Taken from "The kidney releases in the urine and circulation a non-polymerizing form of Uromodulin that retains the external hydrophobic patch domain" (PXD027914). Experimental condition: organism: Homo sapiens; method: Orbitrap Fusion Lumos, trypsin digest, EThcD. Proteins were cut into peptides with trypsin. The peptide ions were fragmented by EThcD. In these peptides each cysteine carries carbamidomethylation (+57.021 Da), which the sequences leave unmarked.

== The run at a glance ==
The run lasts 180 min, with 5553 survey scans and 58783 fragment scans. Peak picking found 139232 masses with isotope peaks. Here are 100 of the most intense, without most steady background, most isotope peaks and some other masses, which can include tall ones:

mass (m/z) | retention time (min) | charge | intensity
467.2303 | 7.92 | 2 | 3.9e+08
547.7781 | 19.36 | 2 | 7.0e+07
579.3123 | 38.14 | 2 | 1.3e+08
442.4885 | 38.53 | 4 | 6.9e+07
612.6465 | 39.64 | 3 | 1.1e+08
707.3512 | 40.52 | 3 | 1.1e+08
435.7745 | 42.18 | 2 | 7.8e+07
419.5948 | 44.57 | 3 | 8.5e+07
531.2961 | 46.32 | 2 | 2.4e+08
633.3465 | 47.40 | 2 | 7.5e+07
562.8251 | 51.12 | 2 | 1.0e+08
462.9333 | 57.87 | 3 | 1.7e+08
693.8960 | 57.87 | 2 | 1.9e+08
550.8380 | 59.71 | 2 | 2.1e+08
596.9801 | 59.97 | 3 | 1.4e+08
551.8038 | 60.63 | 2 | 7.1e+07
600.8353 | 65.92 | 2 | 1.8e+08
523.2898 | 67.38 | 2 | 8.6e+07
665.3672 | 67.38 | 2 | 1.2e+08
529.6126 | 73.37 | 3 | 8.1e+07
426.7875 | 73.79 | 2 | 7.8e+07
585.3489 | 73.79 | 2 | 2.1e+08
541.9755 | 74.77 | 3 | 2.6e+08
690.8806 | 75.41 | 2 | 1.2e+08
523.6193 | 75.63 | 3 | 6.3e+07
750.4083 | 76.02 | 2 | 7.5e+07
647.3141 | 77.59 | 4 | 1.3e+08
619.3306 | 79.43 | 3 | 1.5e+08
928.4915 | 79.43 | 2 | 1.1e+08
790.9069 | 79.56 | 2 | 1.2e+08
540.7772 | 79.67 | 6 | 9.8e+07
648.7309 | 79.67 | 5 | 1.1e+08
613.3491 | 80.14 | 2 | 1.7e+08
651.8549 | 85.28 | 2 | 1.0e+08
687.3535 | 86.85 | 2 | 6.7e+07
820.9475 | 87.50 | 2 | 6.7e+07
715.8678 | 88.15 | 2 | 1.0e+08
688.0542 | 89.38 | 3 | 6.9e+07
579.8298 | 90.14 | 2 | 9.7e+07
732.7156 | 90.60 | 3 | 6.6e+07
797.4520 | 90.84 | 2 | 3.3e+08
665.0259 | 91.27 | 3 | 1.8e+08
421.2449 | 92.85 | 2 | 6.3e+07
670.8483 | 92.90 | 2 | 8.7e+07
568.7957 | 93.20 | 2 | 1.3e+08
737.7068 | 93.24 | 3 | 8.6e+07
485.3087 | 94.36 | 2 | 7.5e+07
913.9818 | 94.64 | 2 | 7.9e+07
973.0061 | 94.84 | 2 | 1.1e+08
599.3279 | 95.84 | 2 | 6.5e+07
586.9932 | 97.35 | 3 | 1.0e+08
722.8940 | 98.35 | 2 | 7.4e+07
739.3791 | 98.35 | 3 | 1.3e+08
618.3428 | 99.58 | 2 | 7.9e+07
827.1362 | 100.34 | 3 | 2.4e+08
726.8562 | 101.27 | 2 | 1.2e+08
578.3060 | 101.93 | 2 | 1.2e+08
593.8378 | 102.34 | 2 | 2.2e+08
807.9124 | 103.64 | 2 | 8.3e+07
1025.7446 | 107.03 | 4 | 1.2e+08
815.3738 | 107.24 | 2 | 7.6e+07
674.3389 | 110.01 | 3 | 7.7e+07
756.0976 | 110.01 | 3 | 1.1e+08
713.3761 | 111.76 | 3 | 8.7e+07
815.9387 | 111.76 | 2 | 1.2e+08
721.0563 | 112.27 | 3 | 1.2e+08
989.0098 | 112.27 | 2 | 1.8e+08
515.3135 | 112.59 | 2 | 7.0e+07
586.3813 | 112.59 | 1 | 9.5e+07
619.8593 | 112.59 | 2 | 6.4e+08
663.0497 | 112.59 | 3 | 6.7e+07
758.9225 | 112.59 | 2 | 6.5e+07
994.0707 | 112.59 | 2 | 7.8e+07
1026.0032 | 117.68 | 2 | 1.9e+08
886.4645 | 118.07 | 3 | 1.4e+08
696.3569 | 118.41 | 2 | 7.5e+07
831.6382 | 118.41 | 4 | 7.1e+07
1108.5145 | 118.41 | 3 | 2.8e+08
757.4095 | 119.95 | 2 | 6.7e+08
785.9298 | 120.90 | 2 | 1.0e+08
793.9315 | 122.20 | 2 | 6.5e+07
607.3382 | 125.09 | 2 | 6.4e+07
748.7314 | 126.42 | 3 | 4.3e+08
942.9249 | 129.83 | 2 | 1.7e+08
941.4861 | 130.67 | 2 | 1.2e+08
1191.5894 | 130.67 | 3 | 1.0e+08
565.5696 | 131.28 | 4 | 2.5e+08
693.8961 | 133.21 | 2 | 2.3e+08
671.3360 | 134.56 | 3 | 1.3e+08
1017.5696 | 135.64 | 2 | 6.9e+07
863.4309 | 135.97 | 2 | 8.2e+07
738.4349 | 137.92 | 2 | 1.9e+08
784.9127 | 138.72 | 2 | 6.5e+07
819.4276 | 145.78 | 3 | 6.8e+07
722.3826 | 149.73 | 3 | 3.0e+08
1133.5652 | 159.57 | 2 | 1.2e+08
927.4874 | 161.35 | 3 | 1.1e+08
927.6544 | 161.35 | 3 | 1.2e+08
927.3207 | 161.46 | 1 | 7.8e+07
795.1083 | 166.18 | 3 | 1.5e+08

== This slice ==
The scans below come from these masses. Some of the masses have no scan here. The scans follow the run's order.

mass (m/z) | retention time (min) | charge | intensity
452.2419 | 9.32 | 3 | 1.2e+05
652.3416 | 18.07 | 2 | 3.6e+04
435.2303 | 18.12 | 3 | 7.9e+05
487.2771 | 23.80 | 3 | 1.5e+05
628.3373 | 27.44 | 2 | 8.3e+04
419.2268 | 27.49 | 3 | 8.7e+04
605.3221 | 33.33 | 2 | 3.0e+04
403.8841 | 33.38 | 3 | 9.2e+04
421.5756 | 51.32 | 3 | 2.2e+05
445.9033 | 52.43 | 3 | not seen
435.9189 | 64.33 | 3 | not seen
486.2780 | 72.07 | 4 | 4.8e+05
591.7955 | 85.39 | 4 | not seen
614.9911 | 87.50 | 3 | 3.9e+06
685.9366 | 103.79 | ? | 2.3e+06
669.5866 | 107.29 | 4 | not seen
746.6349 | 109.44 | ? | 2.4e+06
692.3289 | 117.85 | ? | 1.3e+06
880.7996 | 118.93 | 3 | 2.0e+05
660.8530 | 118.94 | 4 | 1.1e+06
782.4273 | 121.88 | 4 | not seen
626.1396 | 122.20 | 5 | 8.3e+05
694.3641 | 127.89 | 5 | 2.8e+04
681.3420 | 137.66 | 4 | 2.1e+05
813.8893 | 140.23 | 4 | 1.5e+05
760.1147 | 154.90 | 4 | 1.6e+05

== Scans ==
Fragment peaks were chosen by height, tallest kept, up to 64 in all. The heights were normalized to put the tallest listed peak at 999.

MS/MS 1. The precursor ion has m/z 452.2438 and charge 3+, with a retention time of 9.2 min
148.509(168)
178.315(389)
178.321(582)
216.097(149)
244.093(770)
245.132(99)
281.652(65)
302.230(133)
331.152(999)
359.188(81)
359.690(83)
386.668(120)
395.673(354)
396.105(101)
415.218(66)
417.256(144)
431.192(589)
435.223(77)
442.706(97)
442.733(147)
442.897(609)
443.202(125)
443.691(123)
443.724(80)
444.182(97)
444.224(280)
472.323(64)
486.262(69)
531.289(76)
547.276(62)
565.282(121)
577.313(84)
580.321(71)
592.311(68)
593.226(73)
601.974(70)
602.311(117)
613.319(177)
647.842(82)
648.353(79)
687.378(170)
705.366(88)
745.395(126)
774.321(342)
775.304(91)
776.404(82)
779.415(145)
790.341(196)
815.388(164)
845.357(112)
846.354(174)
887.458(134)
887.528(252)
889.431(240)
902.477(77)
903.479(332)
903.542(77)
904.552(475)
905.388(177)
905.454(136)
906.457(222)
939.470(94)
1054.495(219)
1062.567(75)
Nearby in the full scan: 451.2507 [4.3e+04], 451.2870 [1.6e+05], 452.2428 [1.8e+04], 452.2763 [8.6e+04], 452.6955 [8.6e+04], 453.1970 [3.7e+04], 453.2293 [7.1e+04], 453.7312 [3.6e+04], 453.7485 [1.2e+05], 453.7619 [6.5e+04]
Fragment assignments:
577.313	z5+
705.366	z6+ +Q
776.404	z7+ +A
939.470	z8+ +Y
1054.495	z9+ +D
302.230	c2+ +RK
417.256	c3+ +D
580.321	c4+ +Y
779.415	c6+ +AQ
1062.567	c9+ +SPV
613.319	c10++ +Y
Plausible peptides:
1. RKDYAQSPVYK [90%]

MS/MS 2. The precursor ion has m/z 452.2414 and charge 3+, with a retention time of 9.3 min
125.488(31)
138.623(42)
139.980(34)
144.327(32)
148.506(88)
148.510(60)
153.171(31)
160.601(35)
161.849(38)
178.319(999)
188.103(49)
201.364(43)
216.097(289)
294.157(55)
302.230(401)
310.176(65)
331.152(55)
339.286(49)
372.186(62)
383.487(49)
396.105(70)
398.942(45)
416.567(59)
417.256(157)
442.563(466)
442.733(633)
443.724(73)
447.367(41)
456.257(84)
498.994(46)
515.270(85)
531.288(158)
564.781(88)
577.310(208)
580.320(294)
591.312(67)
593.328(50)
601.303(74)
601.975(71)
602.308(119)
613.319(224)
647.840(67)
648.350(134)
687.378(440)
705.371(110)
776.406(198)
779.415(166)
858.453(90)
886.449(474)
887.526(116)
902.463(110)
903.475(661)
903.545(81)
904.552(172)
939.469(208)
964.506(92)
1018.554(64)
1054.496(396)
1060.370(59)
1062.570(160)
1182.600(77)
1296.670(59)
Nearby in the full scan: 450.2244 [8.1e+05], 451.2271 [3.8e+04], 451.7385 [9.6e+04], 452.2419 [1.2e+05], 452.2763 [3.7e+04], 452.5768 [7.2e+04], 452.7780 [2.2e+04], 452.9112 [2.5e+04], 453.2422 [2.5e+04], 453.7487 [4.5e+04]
Same precursor as scan 1 and at about the same time. Shared peaks include that scan's c6+, c9+, c10++, z5+, z6+, z7+, z8+ and z9+.
Fragment assignments:
310.176	y2+ +YK
593.328	y5+ +SPV
294.157	z2+ +YK
577.310	z5+ +SPV
705.371	z6+ +Q
776.406	z7+ +A
939.469	z8+ +Y
1054.496	z9+ +D
1182.600	z10+ +K
302.230	c2+ +RK
417.256	c3+ +D
580.320	c4+ +Y
779.415	c6+ +AQ
1062.570	c9+ +SPV
613.319	c10++ +Y
Plausible peptides:
1. RKDYAQSPVYK [99%]

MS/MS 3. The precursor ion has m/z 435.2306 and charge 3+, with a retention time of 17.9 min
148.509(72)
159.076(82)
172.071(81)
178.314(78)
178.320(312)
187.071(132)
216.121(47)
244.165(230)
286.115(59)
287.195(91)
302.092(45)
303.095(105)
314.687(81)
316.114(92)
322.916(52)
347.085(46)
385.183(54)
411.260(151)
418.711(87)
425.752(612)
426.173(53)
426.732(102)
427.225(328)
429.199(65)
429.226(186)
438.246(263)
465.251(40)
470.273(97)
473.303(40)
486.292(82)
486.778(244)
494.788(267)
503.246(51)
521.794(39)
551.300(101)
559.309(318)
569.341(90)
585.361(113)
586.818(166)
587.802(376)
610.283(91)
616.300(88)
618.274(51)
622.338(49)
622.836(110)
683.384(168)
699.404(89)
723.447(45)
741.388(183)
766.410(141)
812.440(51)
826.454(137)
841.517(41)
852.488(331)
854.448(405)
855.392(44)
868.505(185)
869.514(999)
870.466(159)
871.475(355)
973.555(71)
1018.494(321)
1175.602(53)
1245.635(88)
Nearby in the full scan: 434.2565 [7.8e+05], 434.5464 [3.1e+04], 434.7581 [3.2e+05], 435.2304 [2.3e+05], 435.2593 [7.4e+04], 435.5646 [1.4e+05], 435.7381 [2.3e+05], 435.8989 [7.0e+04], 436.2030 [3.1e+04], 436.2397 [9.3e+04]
Fragment assignments:
438.246	y7++
494.788	y8++ +L
559.309	y9++ +E
287.195	z2+ +RK
486.778	z8++
551.300	z9++ +E
586.818	z10++ +A
187.071	b2+ +DA
316.114	b3+ +E
429.199	b4+ +L
503.246	c5+
618.274	c6+ +D
1018.494	c9+ +RPF
587.802	c10++ +R
973.555	z8+H+
159.076	a2+
429.226	prec-H2O+++
Plausible peptides:
1. DAELGDRPFRK [99%]
Another precursor seems to contribute: NGNVEIPK, charge 2, m/z 435.74; its peaks: b2+ 172.071, y2+ 244.165, b3+ 286.115, b4+ 385.183, y4+ 486.292, y5+ 585.361, y6+ 699.404

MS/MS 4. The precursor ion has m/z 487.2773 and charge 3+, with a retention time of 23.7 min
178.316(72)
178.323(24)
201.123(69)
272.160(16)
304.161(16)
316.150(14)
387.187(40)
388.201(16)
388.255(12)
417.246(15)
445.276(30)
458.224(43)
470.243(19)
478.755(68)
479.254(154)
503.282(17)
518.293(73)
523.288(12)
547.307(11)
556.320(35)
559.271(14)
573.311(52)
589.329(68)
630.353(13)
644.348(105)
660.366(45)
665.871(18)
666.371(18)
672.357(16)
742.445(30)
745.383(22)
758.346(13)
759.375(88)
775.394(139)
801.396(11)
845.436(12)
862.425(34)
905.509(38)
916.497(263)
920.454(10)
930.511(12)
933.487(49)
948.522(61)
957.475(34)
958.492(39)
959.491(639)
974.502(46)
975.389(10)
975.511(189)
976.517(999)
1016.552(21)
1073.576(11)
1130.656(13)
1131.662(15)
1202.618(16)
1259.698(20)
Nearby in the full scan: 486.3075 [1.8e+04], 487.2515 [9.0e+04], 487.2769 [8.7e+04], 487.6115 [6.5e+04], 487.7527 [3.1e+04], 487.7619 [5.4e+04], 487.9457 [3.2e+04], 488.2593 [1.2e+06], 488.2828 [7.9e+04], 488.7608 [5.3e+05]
Fragment assignments:
556.320	z5+
1016.552	z9+
1073.576	z10+ +G
1202.618	z11+ +E
388.255	c3+ +KLE
445.276	c4+ +G
742.445	c7+ +VPT
905.509	c8+ +Y
1130.656	c10+ +KP
1259.698	c11+ +E
630.353	c11++
665.871	c12++ +A
201.123	y2-NH3+
666.371	c12++ 13C
1131.662	c10+ 13C
Plausible peptides:
1. KLEGVPTYKPEAK [90%]
Another precursor seems to contribute: LSDAATLER, charge 2, m/z 488.26; its peaks: y2+ 304.161, b3+ 316.150, b4+ 387.187, y3+ 417.246, b5+ 458.224, y4+ 518.293, b6+ 559.271, y5+ 589.329, y6+ 660.366, b7+ 672.357, y7+ 775.394, b8+ 801.396, y8+ 862.425

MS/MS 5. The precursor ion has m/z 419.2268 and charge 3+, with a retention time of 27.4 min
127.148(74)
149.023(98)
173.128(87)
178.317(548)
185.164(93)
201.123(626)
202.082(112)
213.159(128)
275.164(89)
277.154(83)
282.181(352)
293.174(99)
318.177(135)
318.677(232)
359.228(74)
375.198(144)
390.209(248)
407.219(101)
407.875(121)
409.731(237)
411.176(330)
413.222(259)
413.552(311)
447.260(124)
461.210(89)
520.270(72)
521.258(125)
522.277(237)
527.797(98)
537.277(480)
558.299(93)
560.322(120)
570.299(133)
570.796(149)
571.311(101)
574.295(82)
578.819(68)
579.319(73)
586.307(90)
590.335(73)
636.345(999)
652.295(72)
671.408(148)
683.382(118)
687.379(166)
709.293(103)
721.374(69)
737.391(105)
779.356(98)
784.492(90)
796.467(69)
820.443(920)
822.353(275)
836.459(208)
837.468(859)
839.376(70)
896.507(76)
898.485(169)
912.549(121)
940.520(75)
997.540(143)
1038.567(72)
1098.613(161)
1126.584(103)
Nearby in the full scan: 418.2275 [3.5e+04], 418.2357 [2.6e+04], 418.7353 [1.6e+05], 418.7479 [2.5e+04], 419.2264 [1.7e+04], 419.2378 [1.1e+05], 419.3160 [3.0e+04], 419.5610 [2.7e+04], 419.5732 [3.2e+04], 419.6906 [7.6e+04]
Fragment assignments:
527.797	y10++
571.311	y11++ +S
461.210	z5+
574.295	z6+ +L
687.379	z7+ +L
1038.567	z10+ +TIH
202.082	b2+ +NS
570.299	c5+
683.382	c6+ +L
796.467	c7+ +L
940.520	c9+ +SG
997.540	c10+ +G
1126.584	c11+ +E
413.222	prec-H2O+++
413.552	prec-NH3+++
Plausible peptides:
1. NSTIHLLSGGEK [99%]

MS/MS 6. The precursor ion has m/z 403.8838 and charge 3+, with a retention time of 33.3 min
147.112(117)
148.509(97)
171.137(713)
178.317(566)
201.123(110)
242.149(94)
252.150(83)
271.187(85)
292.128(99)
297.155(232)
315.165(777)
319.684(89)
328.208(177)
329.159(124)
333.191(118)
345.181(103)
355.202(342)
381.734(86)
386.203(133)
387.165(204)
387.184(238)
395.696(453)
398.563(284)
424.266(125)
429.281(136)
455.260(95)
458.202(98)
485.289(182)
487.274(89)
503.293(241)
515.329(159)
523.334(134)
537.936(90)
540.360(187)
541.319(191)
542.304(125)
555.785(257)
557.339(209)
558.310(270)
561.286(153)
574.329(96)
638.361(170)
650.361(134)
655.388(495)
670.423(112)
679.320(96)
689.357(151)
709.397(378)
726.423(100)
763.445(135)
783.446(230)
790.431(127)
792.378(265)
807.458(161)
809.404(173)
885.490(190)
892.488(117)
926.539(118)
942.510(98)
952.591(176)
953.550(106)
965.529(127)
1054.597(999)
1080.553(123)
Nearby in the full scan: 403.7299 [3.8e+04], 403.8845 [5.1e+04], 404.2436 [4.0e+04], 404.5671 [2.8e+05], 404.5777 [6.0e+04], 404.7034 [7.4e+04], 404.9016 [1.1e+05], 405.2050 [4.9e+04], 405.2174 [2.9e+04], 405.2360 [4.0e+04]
Fragment assignments:
147.112	y1+ +K
555.785	y9++
650.361	z5+
763.445	z6+ +I
892.488	z7+ +E
561.286	c5+
965.529	c8+ +KIY
1080.553	c9+ +D
Plausible peptides:
1. VSDEIKIYDK [90%]
Another precursor seems to contribute: RPGLVDAVTQR, charge 3, m/z 404.57; its peaks: b4+ 424.266, y4+ 503.293, b5+ 523.334, y5+ 574.329, b6+ 638.361, y6+ 689.357, b7+ 709.397

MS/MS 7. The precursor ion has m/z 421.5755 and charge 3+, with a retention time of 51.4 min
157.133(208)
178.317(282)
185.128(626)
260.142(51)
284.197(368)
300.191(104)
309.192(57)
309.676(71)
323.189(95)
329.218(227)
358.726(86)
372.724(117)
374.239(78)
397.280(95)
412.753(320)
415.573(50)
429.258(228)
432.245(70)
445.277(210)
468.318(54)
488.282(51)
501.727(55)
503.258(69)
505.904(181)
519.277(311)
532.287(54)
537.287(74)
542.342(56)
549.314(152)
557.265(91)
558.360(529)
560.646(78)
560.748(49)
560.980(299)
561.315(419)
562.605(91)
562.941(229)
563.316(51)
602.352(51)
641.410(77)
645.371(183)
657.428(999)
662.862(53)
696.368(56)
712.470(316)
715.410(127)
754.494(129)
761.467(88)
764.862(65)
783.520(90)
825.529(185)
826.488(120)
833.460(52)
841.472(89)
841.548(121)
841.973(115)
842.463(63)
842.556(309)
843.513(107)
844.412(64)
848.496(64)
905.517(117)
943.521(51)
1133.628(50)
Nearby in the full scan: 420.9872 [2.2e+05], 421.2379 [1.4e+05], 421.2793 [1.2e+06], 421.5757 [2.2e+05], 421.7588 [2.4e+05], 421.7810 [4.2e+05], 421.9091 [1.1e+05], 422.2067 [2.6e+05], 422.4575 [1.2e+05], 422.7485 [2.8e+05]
Fragment assignments:
432.245	y4+
519.277	y5+ +S
260.142	y5++
309.676	y6++ +V
503.258	z5+
715.410	z7+ +LV
943.521	z9+ +DI
532.287	b4+
645.371	b5+ +L
323.189	b5++
372.724	b6++ +V
549.314	c4+
761.467	c6+ +LV
848.496	c7+ +S
905.517	c8+ +G
1133.628	c10+ +EV
415.573	prec-H2O+++
Plausible peptides:
1. FRDILVSGEVK [99%]
Another precursor seems to contribute: ALVIAINK, charge 2, m/z 421.28; its peaks: b2+ 185.128, b3+ 284.197, y3+ 374.239, b4+ 397.280, y4+ 445.277, b5+ 468.318, y5+ 558.360, y6+ 657.428

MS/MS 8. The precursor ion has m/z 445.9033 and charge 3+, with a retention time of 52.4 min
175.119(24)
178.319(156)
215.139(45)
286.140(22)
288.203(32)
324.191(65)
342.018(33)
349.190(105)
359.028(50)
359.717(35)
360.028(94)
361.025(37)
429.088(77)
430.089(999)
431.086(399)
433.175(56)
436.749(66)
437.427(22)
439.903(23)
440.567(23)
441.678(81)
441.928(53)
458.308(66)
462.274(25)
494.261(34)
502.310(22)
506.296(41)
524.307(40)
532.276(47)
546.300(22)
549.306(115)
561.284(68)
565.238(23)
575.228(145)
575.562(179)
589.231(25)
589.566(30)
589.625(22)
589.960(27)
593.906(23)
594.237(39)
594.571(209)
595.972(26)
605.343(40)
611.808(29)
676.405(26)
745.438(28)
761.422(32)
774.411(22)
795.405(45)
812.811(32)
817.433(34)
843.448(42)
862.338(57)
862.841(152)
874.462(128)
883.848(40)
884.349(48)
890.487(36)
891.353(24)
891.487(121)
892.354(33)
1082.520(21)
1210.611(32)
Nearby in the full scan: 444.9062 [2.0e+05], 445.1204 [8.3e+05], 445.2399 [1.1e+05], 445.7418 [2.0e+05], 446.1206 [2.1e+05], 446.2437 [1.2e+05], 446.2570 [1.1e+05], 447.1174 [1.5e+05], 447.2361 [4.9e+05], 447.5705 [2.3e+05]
Fragment assignments: nothing assigned
Plausible peptides: unidentified

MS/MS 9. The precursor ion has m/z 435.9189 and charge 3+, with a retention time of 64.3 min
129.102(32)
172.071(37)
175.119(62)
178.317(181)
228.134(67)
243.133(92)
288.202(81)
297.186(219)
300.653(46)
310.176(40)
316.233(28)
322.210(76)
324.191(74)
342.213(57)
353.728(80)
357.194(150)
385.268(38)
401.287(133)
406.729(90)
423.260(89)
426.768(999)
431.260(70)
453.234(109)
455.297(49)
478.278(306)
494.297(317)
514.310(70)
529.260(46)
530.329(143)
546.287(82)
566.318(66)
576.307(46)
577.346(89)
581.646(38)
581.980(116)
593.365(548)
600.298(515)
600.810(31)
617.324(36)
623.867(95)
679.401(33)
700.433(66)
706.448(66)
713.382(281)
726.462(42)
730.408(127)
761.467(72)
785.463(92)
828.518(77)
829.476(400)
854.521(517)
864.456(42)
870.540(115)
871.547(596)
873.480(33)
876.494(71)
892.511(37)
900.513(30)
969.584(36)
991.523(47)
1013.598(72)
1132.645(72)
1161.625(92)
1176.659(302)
Fragment assignments:
310.176	y2+ +YK
423.260	y3+ +L
494.297	y4+ +A
593.365	y5+ +V
297.186	y5++
706.448	y6+ +I
353.728	y6++
892.511	y8+ +DA
478.278	z4+
577.346	z5+ +V
761.467	z7+ +AI
876.494	z8+ +D
991.523	z9+ +D
1161.625	z11+ +AV
529.260	b5+
600.298	b6+ +A
300.653	b6++
713.382	b7+ +I
357.194	b7++
406.729	b8++ +V
316.233	c3+ +KAV
431.260	c4+ +D
546.287	c5+ +D
617.324	c6+ +A
730.408	c7+ +I
829.476	c8+ +V
900.513	c9+ +A
1013.598	c10+ +L
1176.659	c11+ +Y
129.102	y1-H2O+
Plausible peptides:
1. KAVDDAIVALYK [99%]

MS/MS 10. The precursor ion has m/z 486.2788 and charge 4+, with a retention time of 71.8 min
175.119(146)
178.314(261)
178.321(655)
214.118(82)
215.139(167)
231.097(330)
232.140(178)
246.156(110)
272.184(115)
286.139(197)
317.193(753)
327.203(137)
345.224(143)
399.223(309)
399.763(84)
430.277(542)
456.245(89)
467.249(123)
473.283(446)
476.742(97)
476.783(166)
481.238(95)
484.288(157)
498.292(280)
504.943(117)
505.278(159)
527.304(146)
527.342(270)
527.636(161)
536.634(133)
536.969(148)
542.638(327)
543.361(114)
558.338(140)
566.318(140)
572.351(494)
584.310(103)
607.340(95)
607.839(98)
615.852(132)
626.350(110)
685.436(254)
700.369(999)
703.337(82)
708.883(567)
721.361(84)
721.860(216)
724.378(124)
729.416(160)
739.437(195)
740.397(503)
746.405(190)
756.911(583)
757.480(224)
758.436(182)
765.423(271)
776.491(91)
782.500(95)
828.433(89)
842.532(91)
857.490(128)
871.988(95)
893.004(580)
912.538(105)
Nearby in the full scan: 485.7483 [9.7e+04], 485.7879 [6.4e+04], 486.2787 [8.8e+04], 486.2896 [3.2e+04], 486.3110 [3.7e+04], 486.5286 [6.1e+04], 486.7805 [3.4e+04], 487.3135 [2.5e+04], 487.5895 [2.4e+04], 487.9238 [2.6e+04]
Fragment assignments:
175.119	y1+ +R
246.156	y2+ +A
317.193	y3+ +A
430.277	y4+ +I
543.361	y5+ +L
272.184	y5++
527.342	z5+
828.433	z8+ +DAD
584.310	z11++ +EPI
746.405	z14++ +RPA
607.340	b11++
700.369	b13++ +AD
467.249	b13+++
756.911	b14++ +L
504.943	b14+++
542.638	b15+++ +I
566.318	b16+++ +A
776.491	c7+
558.338	c10++ +EPI
615.852	c11++ +D
708.883	c13++ +AD
765.423	c14++ +L
857.490	c16++ +IA
893.004	c17++ +A
505.278	b14+++ 13C
607.839	b11++ 13C
Plausible peptides:
1. LAHLRPAEPIDADLIAAR [99%]
Another precursor seems to contribute: GDLLVQLGR, charge 2, m/z 485.79; its peaks: y2+ 232.140, b3+ 286.139, y3+ 345.224, b4+ 399.223, y4+ 473.283, b5+ 498.292, y5+ 572.351, b6+ 626.350, y6+ 685.436, b7+ 739.437

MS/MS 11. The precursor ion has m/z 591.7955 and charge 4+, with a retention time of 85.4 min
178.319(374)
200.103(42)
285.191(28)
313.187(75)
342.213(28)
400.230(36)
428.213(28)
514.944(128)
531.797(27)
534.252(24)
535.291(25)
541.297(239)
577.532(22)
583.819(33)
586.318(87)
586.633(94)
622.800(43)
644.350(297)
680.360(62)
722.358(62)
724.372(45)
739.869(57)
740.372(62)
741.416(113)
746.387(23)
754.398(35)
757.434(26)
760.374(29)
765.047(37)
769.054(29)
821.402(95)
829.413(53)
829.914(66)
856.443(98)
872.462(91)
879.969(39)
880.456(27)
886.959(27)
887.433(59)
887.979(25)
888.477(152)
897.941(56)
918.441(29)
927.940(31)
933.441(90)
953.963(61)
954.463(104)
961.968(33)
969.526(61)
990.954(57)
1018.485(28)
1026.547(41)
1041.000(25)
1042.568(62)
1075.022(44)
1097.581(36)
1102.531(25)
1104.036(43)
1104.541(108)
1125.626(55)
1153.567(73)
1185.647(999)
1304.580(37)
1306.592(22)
Fragment assignments:
829.413	y13++
897.941	y14++ +H
961.968	y16++ +AG
722.358	y18+++ +IE
765.047	y19+++ +Q
739.869	z12++
821.402	z13++ +Y
918.441	z15++ +GH
953.963	z16++ +A
1018.485	z17++ +E
1075.022	z18++ +I
200.103	b2+ +AQ
313.187	b3+ +I
724.372	c7+
887.433	c8+ +Y
1102.531	c10+ +TN
1304.580	c12+ +DS
933.441	c16++
990.954	c17++ +D
1104.036	c19++ +LI
534.252	b10-H2O++
285.191	a3+
740.372	z12++ 13C
829.914	y13++ 13C
954.463	z16++ 13C
1104.541	c19++ 13C
Plausible peptides:
1. AQIEAGHYTNDSEYIRDLIR [99%]

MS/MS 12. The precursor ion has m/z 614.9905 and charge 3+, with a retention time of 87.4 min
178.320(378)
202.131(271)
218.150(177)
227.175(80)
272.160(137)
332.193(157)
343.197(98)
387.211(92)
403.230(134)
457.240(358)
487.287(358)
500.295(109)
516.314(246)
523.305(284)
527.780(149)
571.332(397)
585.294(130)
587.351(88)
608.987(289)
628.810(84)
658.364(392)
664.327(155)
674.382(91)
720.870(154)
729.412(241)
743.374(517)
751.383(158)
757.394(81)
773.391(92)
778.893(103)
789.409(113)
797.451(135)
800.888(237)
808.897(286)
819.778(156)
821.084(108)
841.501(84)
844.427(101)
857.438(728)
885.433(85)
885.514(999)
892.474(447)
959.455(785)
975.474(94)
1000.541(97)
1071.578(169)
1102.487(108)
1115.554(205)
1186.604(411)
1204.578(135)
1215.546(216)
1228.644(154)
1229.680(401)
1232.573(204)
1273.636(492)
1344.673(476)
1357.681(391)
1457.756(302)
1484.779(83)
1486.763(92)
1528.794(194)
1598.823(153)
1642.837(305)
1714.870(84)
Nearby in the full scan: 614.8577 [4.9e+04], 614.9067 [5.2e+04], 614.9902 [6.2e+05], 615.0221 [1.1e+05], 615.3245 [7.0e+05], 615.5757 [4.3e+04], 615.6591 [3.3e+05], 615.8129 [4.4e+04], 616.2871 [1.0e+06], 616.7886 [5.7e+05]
Fragment assignments:
218.150	y2+ +AK
332.193	y3+ +N
403.230	y4+ +A
516.314	y5+ +L
587.351	y6+ +A
674.382	y7+ +S
789.409	y8+ +D
975.474	y10+ +DA
751.383	y14++
808.897	y15++ +D
202.131	z2+ +AK
387.211	z4+ +AN
500.295	z5+ +L
571.332	z6+ +A
658.364	z7+ +S
773.391	z8+ +D
844.427	z9+ +A
959.455	z10+ +D
1115.554	z11+ +R
1228.644	z12+ +I
1357.681	z13+ +E
743.374	z14++ +Q
800.888	z15++ +D
227.175	b2+ +IL
527.780	b9++
585.294	b10++ +D
628.810	b11++ +S
664.327	b12++ +A
720.870	b13++ +L
487.287	c4+
729.412	c6+ +EI
885.514	c7+ +R
1000.541	c8+ +D
1071.578	c9+ +A
1186.604	c10+ +D
1273.636	c11+ +S
1344.673	c12+ +A
1457.756	c13+ +L
1528.794	c14+ +A
1642.837	c15+ +N
857.438	c16++ +A
608.987	prec-H2O+++
272.160	int SAL
343.197	int SALA
Plausible peptides:
1. ILDQEIRDADSALANAK [99%]

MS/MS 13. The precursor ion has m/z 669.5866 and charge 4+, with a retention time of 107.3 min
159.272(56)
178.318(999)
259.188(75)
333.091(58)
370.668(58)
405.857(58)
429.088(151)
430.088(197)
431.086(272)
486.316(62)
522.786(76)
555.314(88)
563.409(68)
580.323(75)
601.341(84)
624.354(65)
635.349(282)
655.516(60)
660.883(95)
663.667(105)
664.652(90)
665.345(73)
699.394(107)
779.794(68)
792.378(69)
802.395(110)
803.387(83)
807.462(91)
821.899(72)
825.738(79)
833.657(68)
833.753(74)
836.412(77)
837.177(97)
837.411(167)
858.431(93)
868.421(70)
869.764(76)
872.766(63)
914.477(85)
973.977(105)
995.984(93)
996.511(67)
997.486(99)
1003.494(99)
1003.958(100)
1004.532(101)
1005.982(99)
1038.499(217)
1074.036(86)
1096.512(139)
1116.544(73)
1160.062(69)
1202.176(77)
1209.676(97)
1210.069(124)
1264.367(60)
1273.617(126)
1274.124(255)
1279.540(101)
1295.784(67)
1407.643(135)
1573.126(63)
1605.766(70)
Fragment assignments:
522.786	y10++
1074.036	y21++
825.738	y24+++ +AQE
259.188	z2+ +KK
486.316	z5+ +AVG
601.341	z6+ +D
635.349	z13++
699.394	z14++ +K
914.477	z18++
1279.540	c12+
1407.643	c13+ +K
973.977	c19++
1038.499	c20++ +E
1273.617	c25++
1274.124	c25++ 13C
Plausible peptides:
1. SLAQEGMDDLDSKAVAQGIEDAVGKK [90%]

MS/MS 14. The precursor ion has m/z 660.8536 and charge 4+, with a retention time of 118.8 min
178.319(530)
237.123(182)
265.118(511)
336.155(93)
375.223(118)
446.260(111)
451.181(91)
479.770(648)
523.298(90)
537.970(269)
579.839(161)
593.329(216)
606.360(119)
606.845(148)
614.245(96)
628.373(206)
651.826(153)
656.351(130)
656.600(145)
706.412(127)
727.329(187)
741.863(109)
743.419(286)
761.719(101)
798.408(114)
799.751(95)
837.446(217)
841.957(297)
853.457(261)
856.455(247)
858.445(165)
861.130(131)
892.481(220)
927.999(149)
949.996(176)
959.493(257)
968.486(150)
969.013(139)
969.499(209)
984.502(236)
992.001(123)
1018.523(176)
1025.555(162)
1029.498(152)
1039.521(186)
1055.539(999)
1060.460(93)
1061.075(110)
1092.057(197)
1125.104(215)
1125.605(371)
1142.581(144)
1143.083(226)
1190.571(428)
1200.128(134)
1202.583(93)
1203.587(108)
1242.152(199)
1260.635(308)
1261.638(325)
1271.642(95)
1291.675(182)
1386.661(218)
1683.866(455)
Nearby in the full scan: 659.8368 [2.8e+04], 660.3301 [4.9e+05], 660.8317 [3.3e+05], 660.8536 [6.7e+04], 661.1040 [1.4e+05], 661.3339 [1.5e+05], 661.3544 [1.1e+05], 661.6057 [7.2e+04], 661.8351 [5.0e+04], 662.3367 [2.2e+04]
Fragment assignments:
523.298	y9++
579.839	y10++ +I
537.970	y14+++
479.770	z8++
628.373	z11++ +LIA
841.957	z15++
892.481	z16++ +T
949.996	z17++ +D
1018.523	z18++ +H
1092.057	z19++ +F
1142.581	z20++ +T
799.751	z21+++ +L
837.446	z22+++ +L
856.455	z23+++ +G
1029.498	b10+
741.863	b14++
798.408	b15++ +I
606.360	c6+
743.419	c7+ +H
858.445	c8+ +D
959.493	c9+ +T
1271.642	c12+ +SPQ
1386.661	c13+ +D
1683.866	c16+ +LIA
969.013	c18++ +RP
1025.555	c19++ +L
1061.075	c20++ +A
1125.104	c21++ +Q
1242.152	c23++ +YA
656.351	prec-H2O++++
656.600	prec-NH3++++
1125.605	c21++ 13C
1143.083	z20++ 13C
Plausible peptides:
1. GGLLTFHDTSPQDLIARPLAQYAR [99%]
Another precursor seems to contribute: TYADYLFADLK, charge 2, m/z 660.33; its peaks: b2+ 265.118, b3+ 336.155, y3+ 375.223, y4+ 446.260, b4+ 451.181, y5+ 593.329, b5+ 614.245, y6+ 706.412, b6+ 727.329, y8+ 984.502, y9+ 1055.539, b9+ 1060.460

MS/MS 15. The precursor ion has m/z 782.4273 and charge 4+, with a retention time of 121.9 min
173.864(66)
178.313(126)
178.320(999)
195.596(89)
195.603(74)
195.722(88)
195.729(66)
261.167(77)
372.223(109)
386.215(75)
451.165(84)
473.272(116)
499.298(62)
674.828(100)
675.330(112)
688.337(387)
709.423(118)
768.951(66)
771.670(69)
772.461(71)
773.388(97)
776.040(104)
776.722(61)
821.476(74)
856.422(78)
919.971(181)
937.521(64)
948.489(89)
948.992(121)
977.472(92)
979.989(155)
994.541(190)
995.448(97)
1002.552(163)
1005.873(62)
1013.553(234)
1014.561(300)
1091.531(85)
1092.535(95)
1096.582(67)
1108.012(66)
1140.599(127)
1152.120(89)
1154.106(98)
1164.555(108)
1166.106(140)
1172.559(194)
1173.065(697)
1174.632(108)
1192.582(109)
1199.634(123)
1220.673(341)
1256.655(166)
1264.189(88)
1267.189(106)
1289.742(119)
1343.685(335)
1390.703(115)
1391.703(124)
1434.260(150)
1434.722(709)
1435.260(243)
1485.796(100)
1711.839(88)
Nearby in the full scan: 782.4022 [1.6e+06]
Fragment assignments:
1002.552	y17++
1485.796	y26++
821.476	z7+
1289.742	z11+
709.423	z12++ +K
937.521	z16++
1220.673	z21++
1264.189	z22++ +S
1434.260	z25++ +EPN
261.167	c2+ +RS
688.337	c6+
1140.599	c10+
919.971	c16++
1154.106	c20++
1267.189	c22++ +LI
Plausible peptides:
1. RSEPNSLLPENLNDNKIINQLIDLHAR [90%]
Another precursor seems to contribute: FGSGWAWLSVTPQK, charge 2, m/z 782.40; its peaks: y3+ 372.223, y4+ 473.272, y7+ 772.461, b10+ 1091.531, b11+ 1192.582

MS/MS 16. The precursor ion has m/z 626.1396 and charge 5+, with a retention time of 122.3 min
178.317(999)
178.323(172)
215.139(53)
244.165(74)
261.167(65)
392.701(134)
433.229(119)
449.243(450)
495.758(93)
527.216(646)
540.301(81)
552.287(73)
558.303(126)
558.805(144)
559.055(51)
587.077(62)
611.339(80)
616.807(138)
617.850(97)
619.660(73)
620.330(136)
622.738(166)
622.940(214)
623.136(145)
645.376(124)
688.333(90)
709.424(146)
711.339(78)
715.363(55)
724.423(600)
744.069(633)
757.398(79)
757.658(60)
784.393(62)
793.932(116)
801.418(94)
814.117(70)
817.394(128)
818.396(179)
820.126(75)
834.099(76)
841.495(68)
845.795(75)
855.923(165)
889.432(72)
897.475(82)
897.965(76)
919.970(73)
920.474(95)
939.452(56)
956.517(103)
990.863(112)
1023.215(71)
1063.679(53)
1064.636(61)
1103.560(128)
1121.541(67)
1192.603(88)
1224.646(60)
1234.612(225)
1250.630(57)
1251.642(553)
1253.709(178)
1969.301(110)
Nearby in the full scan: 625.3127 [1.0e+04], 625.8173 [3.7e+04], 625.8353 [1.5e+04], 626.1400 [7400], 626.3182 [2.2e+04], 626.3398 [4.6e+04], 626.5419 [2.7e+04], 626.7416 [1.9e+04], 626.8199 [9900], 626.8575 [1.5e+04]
The same neutral mass as scan 15, at another charge and at about the same time. Shared peaks include that scan's c2+, c6+, c16++ and z12++.
Fragment assignments:
540.301	y9++
744.069	y19+++
990.863	y26+++
645.376	z11++
709.424	z12++ +K
814.117	z21+++
956.517	z25+++
784.393	b7+
392.701	b7++
897.475	b8+ +L
449.243	b8++
261.167	c2+ +RS
688.333	c6+
801.418	c7+ +L
855.923	c15++
919.970	c16++ +K
622.738	prec-NH3^5
622.940	prec-NH3^5 13C
623.136	prec-NH3^5 13C2
920.474	c16++ 13C
Plausible peptides:
1. RSEPNSLLPENLNDNKIINQLIDLHAR [90%]

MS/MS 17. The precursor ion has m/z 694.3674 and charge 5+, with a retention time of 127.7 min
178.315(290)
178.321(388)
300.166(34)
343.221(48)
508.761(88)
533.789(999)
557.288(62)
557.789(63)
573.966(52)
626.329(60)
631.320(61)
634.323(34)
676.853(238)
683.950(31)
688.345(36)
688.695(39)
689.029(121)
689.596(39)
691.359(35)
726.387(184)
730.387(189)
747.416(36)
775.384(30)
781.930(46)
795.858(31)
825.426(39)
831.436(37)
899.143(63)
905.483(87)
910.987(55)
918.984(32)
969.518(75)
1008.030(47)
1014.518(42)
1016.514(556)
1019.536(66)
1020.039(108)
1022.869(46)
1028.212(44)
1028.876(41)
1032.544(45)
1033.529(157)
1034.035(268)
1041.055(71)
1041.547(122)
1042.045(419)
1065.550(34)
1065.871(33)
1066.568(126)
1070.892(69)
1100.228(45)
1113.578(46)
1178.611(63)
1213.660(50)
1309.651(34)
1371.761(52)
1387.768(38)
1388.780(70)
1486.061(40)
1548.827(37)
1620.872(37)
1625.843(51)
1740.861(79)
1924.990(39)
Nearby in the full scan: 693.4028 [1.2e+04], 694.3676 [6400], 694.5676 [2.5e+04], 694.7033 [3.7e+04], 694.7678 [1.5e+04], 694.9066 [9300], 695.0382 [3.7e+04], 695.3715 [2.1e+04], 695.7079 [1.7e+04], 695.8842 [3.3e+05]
Fragment assignments: nothing assigned
Plausible peptides: unknown
A peptide near this m/z would explain some peaks: NFGQALVTGQPPGPMLDLAR, charge 3, m/z 694.70; its peaks: b6+ 631.320, b7+ 730.387, b8+ 831.436, y9+ 969.518, b10+ 1016.514, y10+ 1066.568

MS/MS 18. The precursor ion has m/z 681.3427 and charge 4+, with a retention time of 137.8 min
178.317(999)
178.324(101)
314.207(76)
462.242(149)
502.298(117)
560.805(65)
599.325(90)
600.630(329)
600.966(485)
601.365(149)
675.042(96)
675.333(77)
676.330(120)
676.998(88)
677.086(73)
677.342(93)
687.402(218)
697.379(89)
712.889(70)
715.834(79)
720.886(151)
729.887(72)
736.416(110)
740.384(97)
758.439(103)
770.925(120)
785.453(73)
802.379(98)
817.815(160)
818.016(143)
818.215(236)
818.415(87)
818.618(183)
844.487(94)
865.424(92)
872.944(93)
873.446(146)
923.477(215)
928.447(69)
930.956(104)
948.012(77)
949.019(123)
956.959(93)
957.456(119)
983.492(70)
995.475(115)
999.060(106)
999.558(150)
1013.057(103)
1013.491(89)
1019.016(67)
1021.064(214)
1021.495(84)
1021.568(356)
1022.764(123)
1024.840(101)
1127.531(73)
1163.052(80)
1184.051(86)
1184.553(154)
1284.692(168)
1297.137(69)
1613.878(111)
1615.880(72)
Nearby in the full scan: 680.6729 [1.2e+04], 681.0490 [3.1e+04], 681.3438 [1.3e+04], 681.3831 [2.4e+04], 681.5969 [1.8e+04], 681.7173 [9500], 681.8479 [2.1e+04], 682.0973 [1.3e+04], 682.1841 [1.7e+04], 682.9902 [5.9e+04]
Fragment assignments:
802.379	y13++
600.630	y15+++ +PV
1013.491	y17++ +PE
956.959	z16++
697.379	b5+
923.477	b7+ +PE
462.242	b7++
740.384	c12++
872.944	c14++ +QH
1184.051	c19++
1297.137	c21++ +LL
677.086	prec-NH3++++
600.966	y15+++ 13C
677.342	prec-NH3++++ 13C
873.446	c14++ 13C
957.456	z16++ 13C
1184.553	c19++ 13C
Plausible peptides:
1. LHWLFPEPVLDDQHDETYNLLK [90%]

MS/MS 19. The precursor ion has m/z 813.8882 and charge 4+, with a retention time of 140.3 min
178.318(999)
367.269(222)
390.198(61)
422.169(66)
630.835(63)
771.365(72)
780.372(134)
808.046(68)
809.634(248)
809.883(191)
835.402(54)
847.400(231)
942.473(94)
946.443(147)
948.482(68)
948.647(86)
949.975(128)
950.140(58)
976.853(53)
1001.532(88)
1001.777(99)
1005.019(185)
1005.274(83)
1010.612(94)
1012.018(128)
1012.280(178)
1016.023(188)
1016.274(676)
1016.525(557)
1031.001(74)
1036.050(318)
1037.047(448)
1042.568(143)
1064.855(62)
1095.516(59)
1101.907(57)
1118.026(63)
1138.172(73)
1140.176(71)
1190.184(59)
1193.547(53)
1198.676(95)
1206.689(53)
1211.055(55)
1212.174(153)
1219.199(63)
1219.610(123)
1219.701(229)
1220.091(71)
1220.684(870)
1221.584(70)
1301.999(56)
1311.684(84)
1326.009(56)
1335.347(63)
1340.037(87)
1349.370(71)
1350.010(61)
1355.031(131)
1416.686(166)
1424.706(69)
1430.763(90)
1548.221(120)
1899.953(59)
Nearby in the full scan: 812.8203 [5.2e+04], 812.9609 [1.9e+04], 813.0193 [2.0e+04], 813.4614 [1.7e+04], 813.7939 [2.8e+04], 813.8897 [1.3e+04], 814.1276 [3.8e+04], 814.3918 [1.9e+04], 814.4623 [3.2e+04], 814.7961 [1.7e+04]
Fragment assignments:
847.400	y15++
1424.706	y25++
950.140	y25+++
1193.547	z10+
1118.026	z20++
1416.686	z25++
780.372	b14++
422.169	c4+
1031.001	c19++
1095.516	c20++ +E
1548.221	c28++
771.365	b14-H2O++
809.634	prec-NH3++++
809.883	prec-NH3++++ 13C
Plausible peptides:
1. EMGSFVLTHEDISIPASTQEFAINMSNQR [60%]

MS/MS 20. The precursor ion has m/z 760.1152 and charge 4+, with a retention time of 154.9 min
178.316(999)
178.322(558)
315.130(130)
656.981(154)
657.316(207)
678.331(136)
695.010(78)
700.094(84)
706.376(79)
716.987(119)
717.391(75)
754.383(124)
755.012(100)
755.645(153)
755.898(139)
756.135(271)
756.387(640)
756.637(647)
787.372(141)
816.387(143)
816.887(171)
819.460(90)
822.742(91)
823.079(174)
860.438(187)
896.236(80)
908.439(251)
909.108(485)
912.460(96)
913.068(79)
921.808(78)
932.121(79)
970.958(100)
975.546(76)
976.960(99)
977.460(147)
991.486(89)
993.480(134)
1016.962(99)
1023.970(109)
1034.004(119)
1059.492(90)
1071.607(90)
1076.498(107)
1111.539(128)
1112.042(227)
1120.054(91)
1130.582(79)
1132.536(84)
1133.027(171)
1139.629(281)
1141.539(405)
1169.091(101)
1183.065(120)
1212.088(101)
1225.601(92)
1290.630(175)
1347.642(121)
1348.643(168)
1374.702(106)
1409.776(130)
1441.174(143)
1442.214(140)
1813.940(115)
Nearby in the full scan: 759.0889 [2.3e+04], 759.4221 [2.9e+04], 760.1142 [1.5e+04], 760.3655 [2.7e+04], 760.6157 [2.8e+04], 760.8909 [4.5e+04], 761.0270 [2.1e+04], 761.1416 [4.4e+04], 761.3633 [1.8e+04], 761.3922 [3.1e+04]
Fragment assignments:
1183.065	y22++
908.439	y26+++
932.121	y27+++ +A
315.130	b4+
991.486	c11+
1347.642	c15+
970.958	c20++
860.438	c26+++
1023.970	y19-NH3++
1348.643	c15+ 13C
Plausible peptides:
1. DGAAPGFGLSTGPMAEVVEHSLSHLTDADR [60%]

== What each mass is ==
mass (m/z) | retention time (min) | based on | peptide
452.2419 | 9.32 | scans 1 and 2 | RKDYAQSPVYK
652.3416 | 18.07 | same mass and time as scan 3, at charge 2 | DAELGDRPFRK
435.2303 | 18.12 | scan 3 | DAELGDRPFRK
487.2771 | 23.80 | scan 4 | KLEGVPTYKPEAK
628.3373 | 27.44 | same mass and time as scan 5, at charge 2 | NSTIHLLSGGEK
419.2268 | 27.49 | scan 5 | NSTIHLLSGGEK
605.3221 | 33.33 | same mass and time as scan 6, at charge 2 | VSDEIKIYDK
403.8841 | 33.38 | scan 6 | VSDEIKIYDK
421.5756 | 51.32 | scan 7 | FRDILVSGEVK
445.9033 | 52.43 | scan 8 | unassigned
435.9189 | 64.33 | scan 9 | KAVDDAIVALYK
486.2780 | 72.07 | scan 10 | LAHLRPAEPIDADLIAAR
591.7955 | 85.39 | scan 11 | AQIEAGHYTNDSEYIRDLIR
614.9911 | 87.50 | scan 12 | ILDQEIRDADSALANAK
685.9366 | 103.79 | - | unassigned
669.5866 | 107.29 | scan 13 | SLAQEGMDDLDSKAVAQGIEDAVGKK
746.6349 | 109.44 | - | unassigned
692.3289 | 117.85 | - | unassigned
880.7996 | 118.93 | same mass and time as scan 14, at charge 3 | GGLLTFHDTSPQDLIARPLAQYAR
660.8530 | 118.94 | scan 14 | GGLLTFHDTSPQDLIARPLAQYAR
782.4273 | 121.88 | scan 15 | RSEPNSLLPENLNDNKIINQLIDLHAR
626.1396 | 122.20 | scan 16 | RSEPNSLLPENLNDNKIINQLIDLHAR
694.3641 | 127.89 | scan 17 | unassigned
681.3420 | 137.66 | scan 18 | LHWLFPEPVLDDQHDETYNLLK
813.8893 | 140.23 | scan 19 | EMGSFVLTHEDISIPASTQEFAINMSNQR (uncertain)
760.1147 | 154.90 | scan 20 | DGAAPGFGLSTGPMAEVVEHSLSHLTDADR (uncertain)